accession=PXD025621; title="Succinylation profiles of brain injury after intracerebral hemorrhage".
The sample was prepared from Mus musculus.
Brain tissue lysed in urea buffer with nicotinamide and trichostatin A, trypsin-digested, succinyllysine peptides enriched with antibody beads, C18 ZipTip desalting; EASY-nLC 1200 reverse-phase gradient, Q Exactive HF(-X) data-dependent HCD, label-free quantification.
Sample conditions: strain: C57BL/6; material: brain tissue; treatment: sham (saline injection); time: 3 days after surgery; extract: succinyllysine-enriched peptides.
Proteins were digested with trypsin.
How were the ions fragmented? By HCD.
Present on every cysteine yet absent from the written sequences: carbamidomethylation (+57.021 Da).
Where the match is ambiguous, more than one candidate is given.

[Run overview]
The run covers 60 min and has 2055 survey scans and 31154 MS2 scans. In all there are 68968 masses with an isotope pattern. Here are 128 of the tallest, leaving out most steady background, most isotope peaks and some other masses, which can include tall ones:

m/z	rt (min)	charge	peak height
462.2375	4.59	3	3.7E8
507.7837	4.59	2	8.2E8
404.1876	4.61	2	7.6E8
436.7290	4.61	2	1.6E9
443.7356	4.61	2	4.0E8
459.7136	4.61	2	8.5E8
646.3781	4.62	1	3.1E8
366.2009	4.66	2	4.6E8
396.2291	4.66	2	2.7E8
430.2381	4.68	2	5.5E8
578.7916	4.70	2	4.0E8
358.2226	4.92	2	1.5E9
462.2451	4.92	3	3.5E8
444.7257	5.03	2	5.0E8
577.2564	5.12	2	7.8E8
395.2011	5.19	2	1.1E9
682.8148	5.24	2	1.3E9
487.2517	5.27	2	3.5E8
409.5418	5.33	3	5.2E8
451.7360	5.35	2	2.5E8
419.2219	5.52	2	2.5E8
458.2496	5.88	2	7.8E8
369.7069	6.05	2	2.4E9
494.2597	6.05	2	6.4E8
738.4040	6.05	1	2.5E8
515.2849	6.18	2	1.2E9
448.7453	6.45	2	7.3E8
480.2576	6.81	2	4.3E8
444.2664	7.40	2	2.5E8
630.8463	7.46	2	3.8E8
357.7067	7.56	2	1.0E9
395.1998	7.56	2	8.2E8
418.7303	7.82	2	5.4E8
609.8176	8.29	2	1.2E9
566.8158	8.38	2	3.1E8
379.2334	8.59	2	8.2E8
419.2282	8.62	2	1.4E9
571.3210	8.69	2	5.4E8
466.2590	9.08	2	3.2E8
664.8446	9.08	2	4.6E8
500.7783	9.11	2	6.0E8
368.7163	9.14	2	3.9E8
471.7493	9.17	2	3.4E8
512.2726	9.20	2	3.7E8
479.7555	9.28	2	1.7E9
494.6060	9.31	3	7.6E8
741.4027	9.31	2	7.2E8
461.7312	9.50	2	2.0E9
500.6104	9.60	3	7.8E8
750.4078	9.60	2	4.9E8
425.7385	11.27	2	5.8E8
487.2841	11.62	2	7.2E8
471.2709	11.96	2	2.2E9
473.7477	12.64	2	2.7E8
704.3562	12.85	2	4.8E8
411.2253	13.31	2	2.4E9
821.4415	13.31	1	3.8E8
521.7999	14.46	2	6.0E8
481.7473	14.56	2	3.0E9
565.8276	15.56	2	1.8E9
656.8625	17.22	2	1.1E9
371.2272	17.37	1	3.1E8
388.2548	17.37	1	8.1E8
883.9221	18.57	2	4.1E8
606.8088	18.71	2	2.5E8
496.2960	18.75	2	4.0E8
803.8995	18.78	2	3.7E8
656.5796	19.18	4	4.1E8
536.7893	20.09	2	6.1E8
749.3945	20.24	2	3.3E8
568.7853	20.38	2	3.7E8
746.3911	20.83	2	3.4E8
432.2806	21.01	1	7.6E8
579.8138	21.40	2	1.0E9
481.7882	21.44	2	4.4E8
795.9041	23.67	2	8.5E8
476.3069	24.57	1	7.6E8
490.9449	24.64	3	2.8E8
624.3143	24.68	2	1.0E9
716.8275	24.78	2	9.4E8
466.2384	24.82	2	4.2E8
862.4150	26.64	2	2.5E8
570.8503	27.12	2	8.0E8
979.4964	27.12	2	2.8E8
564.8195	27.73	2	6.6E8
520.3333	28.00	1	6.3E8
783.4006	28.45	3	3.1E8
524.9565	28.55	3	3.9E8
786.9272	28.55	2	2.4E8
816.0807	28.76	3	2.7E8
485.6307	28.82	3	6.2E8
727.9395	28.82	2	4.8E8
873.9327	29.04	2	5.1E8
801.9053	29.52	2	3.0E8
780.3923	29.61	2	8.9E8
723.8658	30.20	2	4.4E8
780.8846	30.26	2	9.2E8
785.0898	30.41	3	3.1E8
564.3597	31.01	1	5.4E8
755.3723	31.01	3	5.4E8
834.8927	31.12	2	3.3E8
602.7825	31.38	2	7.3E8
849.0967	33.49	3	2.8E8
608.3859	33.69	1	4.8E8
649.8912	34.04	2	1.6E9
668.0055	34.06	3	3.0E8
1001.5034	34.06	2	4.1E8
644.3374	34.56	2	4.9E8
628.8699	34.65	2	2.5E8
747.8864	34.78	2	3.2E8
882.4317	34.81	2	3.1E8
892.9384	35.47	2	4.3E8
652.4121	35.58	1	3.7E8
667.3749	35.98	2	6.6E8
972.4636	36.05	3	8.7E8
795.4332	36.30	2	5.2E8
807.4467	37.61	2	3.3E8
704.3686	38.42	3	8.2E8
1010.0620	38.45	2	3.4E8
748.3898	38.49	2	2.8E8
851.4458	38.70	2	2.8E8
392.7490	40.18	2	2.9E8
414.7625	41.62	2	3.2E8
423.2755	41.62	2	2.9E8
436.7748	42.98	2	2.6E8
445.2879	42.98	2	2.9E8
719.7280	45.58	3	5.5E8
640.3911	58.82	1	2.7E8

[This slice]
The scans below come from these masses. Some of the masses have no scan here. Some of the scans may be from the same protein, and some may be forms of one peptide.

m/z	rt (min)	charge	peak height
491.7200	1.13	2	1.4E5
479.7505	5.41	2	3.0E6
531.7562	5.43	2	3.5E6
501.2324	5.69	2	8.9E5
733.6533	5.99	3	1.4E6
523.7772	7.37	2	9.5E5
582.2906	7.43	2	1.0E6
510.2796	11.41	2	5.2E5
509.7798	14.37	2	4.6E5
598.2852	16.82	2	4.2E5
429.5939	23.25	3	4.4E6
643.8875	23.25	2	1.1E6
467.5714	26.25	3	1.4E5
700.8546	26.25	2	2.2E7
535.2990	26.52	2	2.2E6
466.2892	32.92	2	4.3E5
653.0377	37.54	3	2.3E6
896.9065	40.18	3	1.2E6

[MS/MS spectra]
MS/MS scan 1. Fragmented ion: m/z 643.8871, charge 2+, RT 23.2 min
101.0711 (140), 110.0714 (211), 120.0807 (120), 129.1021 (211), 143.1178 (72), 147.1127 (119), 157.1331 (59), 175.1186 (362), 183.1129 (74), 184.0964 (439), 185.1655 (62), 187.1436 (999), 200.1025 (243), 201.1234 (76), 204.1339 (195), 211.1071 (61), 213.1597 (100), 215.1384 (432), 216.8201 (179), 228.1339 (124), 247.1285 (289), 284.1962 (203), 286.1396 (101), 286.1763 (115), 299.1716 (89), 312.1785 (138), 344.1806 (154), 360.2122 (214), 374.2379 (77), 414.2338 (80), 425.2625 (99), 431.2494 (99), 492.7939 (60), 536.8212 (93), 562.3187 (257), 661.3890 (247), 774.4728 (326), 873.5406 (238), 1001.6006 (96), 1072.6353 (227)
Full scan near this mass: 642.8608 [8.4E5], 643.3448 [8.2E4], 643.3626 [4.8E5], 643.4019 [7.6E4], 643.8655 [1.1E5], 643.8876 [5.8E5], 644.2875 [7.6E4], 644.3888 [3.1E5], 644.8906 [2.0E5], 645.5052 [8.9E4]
Proposed peptide: TIAQVLVHLHR - almost certain
Fragment annotation: 101.0711: imm(Q), 110.0714: imm(H), 175.1186: y1, 185.1655: int. VL-CO, 187.1436: a2, 200.1025: int. AQ, 213.1597: int. VL, 215.1384: b2, 228.1339: int. QV, 286.1763: b3, 299.1716: int. AQV, 312.1785: y2, 414.2338: b4, 425.2625: y3, 492.7939: y8-NH3 2+, 536.8212: y9 2+, 562.3187: y4, 661.3890: y5, 774.4728: y6, 873.5406: y7, 1001.6006: y8, 1072.6353: y9

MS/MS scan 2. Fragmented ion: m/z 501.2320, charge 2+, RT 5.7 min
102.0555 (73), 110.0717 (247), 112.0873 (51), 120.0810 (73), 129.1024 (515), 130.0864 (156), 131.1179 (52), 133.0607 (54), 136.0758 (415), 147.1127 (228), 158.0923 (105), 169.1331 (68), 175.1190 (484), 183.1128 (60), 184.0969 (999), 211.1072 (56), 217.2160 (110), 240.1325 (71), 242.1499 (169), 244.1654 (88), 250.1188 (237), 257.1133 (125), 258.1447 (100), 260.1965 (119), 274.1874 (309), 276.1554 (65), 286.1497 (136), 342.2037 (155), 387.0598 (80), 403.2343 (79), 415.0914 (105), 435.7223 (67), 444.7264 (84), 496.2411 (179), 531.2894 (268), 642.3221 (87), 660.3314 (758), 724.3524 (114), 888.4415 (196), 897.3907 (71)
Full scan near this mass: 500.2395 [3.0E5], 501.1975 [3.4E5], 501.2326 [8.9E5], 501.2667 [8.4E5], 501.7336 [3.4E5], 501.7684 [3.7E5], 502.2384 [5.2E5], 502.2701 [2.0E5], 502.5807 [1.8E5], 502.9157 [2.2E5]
Proposed peptide: NYK[Succinyl]GYEK - highly likely
Fragment annotation: 102.0555: imm(E), 129.1024: y1-H2O, 130.0864: y1-NH3, 136.0758: imm(Y), 147.1127: y1, 250.1188: a2, 258.1447: y2-H2O, 276.1554: y2, 496.2411: y4, 724.3524: y5

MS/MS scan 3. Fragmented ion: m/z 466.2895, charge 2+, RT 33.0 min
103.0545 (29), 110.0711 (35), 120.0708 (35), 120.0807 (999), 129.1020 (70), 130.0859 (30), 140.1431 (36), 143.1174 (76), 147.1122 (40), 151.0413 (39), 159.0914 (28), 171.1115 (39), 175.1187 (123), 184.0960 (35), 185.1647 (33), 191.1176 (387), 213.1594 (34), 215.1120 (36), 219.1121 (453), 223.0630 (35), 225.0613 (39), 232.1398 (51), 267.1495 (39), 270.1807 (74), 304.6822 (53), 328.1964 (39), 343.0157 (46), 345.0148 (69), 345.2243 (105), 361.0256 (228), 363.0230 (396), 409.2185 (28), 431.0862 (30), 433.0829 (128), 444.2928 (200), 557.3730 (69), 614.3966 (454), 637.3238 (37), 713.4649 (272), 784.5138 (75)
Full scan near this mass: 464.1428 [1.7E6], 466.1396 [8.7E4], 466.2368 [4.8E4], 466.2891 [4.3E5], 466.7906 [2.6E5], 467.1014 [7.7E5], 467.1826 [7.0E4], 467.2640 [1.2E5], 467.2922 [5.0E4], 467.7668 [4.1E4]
Proposed peptide: FAVGIVIGR - almost certain
Fragment annotation: 120.0807: imm(F), 143.1174: int. AV-CO, 171.1115: int. AV, 175.1187: y1, 185.1647: int. IV-CO, 191.1176: a2, 213.1594: int. IV, 215.1120: y2-NH3, 219.1121: b2, 232.1398: y2, 270.1807: int. VGI, 328.1964: y3-NH3, 345.2243: y3, 444.2928: y4, 557.3730: y5, 614.3966: y6, 713.4649: y7

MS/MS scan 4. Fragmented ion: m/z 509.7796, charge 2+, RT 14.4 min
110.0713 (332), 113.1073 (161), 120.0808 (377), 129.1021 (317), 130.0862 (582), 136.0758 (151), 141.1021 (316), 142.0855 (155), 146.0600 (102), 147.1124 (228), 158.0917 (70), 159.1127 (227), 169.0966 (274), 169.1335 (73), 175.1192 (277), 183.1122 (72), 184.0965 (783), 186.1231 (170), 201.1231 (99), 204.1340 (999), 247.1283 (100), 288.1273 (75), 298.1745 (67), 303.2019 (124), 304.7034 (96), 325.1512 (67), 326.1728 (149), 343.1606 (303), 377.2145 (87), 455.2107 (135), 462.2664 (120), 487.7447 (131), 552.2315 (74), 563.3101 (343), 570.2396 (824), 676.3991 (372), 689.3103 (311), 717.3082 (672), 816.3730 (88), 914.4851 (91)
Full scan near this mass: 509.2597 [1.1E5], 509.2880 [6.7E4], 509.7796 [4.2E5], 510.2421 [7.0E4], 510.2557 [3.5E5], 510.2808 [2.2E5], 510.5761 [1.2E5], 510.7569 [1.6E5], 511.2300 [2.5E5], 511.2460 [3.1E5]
Proposed peptide: NK[Succinyl]LTSLSR - almost certain
Fragment annotation: 158.0917: y1-NH3, 175.1192: y1, 325.1512: b2-H2O, 343.1606: b2, 462.2664: y4, 563.3101: y5, 676.3991: y6

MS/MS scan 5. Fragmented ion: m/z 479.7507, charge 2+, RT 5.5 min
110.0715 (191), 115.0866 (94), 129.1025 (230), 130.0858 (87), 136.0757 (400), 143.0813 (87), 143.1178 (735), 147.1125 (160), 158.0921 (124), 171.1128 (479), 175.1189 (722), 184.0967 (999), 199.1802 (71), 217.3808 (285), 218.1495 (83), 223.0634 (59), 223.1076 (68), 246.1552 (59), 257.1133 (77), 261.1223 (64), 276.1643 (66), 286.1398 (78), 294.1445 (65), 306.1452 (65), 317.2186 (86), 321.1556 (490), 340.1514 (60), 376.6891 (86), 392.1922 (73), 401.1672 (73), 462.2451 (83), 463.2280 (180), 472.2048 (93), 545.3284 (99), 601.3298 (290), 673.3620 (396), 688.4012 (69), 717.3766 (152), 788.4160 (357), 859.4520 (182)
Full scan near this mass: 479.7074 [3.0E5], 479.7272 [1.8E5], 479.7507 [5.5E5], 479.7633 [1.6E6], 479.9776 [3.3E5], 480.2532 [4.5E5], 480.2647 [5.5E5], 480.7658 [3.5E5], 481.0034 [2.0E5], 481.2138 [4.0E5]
Proposed peptide: GK[Succinyl]GEQIAR - almost certain
Fragment annotation: 158.0921: y1-NH3, 175.1189: y1, 246.1552: y2, 286.1398: b2, 472.2048: b4, 673.3620: y6

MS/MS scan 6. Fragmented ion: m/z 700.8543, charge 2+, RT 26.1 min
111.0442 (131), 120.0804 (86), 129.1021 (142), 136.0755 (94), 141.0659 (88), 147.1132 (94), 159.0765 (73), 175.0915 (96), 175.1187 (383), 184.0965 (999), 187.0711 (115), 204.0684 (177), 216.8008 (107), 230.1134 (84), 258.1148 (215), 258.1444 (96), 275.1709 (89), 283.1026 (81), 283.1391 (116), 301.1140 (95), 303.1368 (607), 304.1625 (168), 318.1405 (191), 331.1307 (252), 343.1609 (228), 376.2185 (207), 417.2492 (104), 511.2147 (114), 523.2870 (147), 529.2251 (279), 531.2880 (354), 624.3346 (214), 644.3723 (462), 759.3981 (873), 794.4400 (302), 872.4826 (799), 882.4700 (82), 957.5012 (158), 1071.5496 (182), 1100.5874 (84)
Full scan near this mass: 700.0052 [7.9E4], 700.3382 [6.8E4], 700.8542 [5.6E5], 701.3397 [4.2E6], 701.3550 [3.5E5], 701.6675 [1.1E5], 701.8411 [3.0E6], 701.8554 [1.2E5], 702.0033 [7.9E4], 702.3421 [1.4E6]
Proposed peptide: ADNK[Succinyl]LDINLER - almost certain
Fragment annotation: 159.0765: a2, 175.1187: y1, 187.0711: b2, 283.1026: b3-H2O, 301.1140: b3, 304.1625: y2, 343.1609: int. NK[Succinyl], 417.2492: y3, 511.2147: b4-H2O, 529.2251: b4, 531.2880: y4, 644.3723: y5, 759.3981: y6, 872.4826: y7, 1100.5874: y8

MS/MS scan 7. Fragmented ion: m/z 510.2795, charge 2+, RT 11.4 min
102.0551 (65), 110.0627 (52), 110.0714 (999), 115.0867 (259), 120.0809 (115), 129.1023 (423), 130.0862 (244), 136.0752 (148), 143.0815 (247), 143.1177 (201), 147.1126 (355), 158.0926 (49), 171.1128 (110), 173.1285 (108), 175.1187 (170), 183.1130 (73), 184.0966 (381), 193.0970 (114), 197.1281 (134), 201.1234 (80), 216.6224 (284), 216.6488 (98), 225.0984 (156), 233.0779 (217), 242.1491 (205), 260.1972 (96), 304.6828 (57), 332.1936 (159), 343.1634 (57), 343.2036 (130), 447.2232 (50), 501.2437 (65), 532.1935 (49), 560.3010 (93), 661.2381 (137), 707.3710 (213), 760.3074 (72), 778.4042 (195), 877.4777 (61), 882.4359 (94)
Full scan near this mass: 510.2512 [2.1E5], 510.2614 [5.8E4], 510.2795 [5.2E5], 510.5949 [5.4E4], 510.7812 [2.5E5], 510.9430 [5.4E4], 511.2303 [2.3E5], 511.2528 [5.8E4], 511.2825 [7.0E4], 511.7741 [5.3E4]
Proposed peptide: AAVAFK[Succinyl]NAK - almost certain
Fragment annotation: 115.0867: a2, 120.0809: imm(F), 129.1023: y1-H2O, 130.0862: y1-NH3, 143.0815: b2, 147.1126: y1, 201.1234: y2-NH3, 242.1491: b3, 332.1936: y3, 447.2232: int. AFK[Succinyl], 560.3010: y4, 707.3710: y5, 778.4042: y6, 877.4777: y7
Looks chimeric with: HSFCEVLK (2+, m/z 510.25): 225.0984: b2, 260.1972: y2, 532.1935: b4, 661.2381: b5, 760.3074: b6, 882.4359: y7

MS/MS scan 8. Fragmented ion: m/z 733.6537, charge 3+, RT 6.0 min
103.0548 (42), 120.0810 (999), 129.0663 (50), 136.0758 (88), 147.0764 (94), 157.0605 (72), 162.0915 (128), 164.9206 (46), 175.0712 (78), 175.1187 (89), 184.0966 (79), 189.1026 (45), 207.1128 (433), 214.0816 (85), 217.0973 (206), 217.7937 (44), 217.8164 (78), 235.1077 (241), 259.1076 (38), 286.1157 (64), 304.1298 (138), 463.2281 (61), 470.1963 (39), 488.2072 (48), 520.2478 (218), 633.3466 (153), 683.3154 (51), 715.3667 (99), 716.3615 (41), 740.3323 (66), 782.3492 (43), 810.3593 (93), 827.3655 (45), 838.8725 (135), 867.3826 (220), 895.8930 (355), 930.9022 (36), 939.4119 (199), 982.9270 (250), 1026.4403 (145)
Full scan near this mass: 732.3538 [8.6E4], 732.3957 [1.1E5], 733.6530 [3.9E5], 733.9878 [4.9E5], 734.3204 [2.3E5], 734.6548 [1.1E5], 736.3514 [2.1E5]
Proposed peptide: FSSSGGGGGGGRFSSSSGYGGGSSR - almost certain
Fragment annotation: 120.0810: imm(F), 136.0758: imm(Y), 147.0764: int. SS-CO, 157.0605: int. SS-H2O, 175.0712: int. SS, 175.1187: y1, 207.1128: a2, 217.0973: b2-H2O, 235.1077: b2, 304.1298: b3-H2O, 463.2281: y5, 520.2478: y6, 683.3154: y7, 740.3323: y8, 810.3593: y18 2+, 827.3655: y9, 838.8725: y19 2+, 867.3826: y20 2+, 895.8930: y21 2+, 930.9022: y22-NH3 2+, 939.4119: y22 2+, 982.9270: y23 2+, 1026.4403: y24 2+

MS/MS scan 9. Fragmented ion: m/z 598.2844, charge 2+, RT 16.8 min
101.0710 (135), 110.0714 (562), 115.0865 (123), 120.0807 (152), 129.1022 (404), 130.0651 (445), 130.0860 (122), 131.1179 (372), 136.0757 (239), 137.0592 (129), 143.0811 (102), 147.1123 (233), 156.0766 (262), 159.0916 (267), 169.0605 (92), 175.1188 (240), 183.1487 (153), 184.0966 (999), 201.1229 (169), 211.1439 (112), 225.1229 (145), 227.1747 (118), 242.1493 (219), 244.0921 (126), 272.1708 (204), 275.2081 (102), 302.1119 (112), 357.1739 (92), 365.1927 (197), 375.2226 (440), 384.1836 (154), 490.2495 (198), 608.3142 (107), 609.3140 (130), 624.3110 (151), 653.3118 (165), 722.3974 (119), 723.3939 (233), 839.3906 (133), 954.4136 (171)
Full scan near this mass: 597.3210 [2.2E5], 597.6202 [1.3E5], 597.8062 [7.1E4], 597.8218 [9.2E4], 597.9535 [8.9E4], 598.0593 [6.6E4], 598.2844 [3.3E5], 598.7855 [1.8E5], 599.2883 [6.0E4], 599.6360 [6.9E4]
Proposed peptide: IQDWYDK[Succinyl]K - almost certain
Fragment annotation: 101.0710: imm(Q), 129.1022: y1-H2O, 130.0860: y1-NH3, 136.0757: imm(Y), 147.1123: y1, 159.0916: imm(W), 225.1229: b2-NH3, 242.1493: b2, 357.1739: b3, 375.2226: y2, 490.2495: y3, 653.3118: y4, 839.3906: y5, 954.4136: y6

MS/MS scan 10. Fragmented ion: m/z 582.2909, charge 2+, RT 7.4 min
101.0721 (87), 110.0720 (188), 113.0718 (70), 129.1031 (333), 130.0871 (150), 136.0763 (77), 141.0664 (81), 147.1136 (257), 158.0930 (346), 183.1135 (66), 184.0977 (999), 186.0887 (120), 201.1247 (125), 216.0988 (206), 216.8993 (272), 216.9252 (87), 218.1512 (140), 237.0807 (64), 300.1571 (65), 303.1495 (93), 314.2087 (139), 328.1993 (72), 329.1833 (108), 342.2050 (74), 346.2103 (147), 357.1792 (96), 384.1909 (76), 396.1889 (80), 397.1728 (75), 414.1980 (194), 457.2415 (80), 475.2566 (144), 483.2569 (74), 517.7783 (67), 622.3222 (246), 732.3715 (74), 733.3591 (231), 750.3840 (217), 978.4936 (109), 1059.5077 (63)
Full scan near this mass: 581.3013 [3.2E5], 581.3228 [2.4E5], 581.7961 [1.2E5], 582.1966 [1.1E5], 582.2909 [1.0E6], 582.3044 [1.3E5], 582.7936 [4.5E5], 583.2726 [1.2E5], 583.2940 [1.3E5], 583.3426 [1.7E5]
Proposed peptide: NAK[Succinyl]QFEQAK - almost certain
Fragment annotation: 101.0721: imm(Q), 129.1031: y1-H2O, 130.0871: y1-NH3, 147.1136: y1, 158.0930: a2, 186.0887: b2, 201.1247: y2-NH3, 218.1512: y2, 300.1571: int. AK[Succinyl], 303.1495: y5-NH3 2+, 328.1993: y3-H2O, 329.1833: y3-NH3, 346.2103: y3, 357.1792: int. K[Succinyl]Q, 396.1889: b3-H2O, 397.1728: b3-NH3, 414.1980: b3, 457.2415: y4-H2O, 475.2566: y4, 622.3222: y5, 732.3715: y6-H2O, 733.3591: y6-NH3, 750.3840: y6, 978.4936: y7

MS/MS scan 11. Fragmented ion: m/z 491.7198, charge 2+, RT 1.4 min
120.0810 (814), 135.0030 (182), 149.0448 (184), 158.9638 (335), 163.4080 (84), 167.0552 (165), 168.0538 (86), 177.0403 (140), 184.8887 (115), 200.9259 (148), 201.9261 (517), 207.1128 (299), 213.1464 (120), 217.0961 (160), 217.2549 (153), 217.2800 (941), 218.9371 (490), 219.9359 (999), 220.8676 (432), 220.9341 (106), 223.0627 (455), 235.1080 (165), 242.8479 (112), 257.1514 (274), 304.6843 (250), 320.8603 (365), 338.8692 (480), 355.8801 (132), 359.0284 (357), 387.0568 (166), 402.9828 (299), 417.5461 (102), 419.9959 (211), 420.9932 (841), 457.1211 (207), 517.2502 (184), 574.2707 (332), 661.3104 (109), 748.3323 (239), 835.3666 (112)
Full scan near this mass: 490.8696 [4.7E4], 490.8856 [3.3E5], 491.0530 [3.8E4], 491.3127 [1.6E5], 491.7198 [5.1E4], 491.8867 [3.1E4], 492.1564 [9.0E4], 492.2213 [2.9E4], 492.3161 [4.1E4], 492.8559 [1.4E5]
Proposed peptide: FSSSGGGGGGGR - highly likely
Fragment annotation: 120.0810: imm(F), 207.1128: a2, 217.0961: b2-H2O, 235.1080: b2, 517.2502: y7, 574.2707: y8, 661.3104: y9, 748.3323: y10, 835.3666: y11

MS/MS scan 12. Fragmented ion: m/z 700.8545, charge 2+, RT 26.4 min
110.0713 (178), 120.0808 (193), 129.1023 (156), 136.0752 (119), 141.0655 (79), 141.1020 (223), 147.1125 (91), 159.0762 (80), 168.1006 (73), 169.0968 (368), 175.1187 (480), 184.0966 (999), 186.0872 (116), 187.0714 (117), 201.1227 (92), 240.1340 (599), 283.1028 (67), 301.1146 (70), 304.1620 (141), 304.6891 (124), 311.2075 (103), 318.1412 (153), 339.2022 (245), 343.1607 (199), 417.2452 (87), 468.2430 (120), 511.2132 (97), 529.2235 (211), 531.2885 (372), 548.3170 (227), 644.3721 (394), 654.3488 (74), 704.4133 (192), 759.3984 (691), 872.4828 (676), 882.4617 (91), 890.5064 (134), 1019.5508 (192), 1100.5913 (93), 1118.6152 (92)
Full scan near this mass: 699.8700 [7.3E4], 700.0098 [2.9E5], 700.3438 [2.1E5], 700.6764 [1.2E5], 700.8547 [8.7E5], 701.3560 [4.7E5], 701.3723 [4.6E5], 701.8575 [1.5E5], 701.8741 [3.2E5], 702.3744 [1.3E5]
The same precursor as scan 6 and at about the same time. Shared peaks include scan 6's y1, y2, y3, y4, y5, y6, y7 and y8.
Proposed peptide: ADNK[Succinyl]LDINLER - almost certain
Fragment annotation: 159.0762: a2, 175.1187: y1, 187.0714: b2, 283.1028: b3-H2O, 301.1146: b3, 304.1620: y2, 343.1607: int. NK[Succinyl], 417.2452: y3, 511.2132: b4-H2O, 529.2235: b4, 531.2885: y4, 644.3721: y5, 759.3984: y6, 872.4828: y7, 1100.5913: y8

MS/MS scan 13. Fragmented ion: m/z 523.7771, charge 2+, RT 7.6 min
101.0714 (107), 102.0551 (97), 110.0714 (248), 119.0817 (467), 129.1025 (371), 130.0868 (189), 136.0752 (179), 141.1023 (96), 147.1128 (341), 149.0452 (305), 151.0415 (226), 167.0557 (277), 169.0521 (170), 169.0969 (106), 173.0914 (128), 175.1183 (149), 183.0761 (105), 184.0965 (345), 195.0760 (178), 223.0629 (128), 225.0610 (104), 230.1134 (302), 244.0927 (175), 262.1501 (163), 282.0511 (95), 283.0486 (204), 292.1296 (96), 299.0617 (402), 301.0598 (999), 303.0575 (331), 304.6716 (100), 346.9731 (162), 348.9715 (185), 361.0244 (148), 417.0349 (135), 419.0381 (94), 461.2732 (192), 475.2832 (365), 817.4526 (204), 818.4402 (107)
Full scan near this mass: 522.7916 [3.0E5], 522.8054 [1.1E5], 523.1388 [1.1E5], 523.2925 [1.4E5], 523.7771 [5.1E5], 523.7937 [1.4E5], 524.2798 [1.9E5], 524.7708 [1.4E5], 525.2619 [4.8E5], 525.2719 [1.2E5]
Proposed peptide: TQDQISNIK - highly likely
Fragment annotation: 101.0714: imm(Q), 129.1025: y1-H2O, 130.0868: y1-NH3, 147.1128: y1, 230.1134: b2, 461.2732: y4, 817.4526: y7

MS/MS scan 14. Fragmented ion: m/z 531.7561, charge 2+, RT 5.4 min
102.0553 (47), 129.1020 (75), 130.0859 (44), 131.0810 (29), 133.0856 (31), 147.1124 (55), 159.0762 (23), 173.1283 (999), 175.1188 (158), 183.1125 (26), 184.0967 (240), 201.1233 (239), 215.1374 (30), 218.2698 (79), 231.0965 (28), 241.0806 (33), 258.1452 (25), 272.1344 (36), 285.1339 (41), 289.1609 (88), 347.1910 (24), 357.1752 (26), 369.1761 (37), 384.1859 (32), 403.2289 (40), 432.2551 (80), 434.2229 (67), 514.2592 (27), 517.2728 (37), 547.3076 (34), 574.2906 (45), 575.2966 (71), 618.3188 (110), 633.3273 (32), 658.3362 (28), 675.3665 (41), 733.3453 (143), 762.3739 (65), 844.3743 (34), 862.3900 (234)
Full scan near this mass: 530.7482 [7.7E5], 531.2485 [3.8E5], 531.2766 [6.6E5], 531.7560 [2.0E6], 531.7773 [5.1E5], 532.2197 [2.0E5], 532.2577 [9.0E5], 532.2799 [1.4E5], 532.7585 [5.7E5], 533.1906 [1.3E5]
Proposed peptide: SLEDTK[Succinyl]NR - almost certain
Fragment annotation: 102.0553: imm(E), 173.1283: a2, 175.1188: y1, 183.1125: b2-H2O, 201.1233: b2, 272.1344: y2-NH3, 289.1609: y2, 517.2728: y3, 618.3188: y4, 733.3453: y5, 844.3743: y6-H2O, 862.3900: y6

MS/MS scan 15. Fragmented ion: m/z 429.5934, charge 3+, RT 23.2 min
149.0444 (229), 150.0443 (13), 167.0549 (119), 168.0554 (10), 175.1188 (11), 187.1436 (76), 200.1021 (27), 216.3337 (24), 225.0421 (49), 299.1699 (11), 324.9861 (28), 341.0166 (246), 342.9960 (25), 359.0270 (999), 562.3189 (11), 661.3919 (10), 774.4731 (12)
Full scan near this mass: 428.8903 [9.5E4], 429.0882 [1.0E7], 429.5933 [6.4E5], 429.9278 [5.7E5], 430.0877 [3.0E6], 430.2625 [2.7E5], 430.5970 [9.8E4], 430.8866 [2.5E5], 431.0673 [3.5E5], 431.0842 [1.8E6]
Same neutral mass as scan 1, at another charge and at about the same time. The peaks in common include scan 1's y1, y4, y5 and y6.
Proposed peptide: TIAQVLVHLHR - highly likely
Fragment annotation: 175.1188: y1, 187.1436: a2, 562.3189: y4, 661.3919: y5, 774.4731: y6

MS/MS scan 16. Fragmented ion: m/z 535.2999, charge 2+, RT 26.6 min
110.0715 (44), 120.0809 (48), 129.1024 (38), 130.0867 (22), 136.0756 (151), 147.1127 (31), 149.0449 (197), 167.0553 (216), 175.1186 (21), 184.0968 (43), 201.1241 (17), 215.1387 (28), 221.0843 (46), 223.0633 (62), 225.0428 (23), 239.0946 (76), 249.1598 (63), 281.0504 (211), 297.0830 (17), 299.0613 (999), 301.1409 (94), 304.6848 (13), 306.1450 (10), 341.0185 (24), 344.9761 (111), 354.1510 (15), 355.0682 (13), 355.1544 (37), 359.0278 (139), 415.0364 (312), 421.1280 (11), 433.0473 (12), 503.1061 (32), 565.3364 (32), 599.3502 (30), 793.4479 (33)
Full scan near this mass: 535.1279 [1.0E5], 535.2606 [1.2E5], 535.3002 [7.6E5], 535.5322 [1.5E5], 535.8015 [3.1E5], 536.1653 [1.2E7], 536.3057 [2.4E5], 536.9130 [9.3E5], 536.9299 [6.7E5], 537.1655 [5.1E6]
Proposed peptide: YLK[Succinyl]TGFLK - highly likely
Fragment annotation: 120.0809: imm(F), 129.1024: y1-H2O, 130.0867: y1-NH3, 136.0756: imm(Y), 147.1127: y1, 249.1598: a2, 565.3364: y5, 793.4479: y6

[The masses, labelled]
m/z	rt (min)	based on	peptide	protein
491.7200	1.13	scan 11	FSSSGGGGGGGR	KRT9 of Homo sapiens (or a close relative), a contaminant
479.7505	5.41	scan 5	GK[Succinyl]GEQIAR	Rab10
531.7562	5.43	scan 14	SLEDTK[Succinyl]NR	KRT9 of Homo sapiens (or a close relative), a contaminant
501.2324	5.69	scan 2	NYK[Succinyl]GYEK	Lasp1 (or a close relative)
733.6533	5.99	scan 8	FSSSGGGGGGGRFSSSSGYGGGSSR	KRT9 of Homo sapiens (or a close relative), a contaminant
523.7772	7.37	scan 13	TQDQISNIK	Lasp1
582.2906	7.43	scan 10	NAK[Succinyl]QFEQAK	Napg
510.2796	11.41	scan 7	AAVAFK[Succinyl]NAK	Napg
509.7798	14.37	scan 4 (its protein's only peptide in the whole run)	NK[Succinyl]LTSLSR	Ntrk2 (rests on one peptide)
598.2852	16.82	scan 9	IQDWYDK[Succinyl]K	KRT9 of Homo sapiens (or a close relative), a contaminant
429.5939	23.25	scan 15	TIAQVLVHLHR	Napg
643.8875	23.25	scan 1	TIAQVLVHLHR	Napg
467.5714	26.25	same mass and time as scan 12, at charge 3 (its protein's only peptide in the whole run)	ADNK[Succinyl]LDINLER	Ccdc90b (rests on one peptide)
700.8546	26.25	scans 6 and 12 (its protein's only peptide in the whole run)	ADNK[Succinyl]LDINLER	Ccdc90b (rests on one peptide)
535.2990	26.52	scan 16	YLK[Succinyl]TGFLK	Napg
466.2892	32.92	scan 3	FAVGIVIGR	Fubp1
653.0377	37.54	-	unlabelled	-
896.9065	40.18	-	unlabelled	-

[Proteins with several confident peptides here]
- Scans 1, 7, 10, 15 and 16: 4 peptides of Gamma-soluble NSF attachment protein (Napg, Q9CWZ7). These scans cover residues 19-26, 41-55 and 197-207 of its 312 residues.
- Scans 2 and 13: 2 peptides of LIM and SH3 domain protein 1 (Lasp1, Q61792). These scans cover residues 43-49 and 113-121 of its 263 residues. 1 of the peptides could also come from a close relative.
- Scans 8, 9, 11 and 14: 4 peptides of Keratin, type I cytoskeletal 9 (KRT9, P35527, Homo sapiens), a common contaminant. These scans cover residues 35-59, 185-192 and 397-404 of its 623 residues.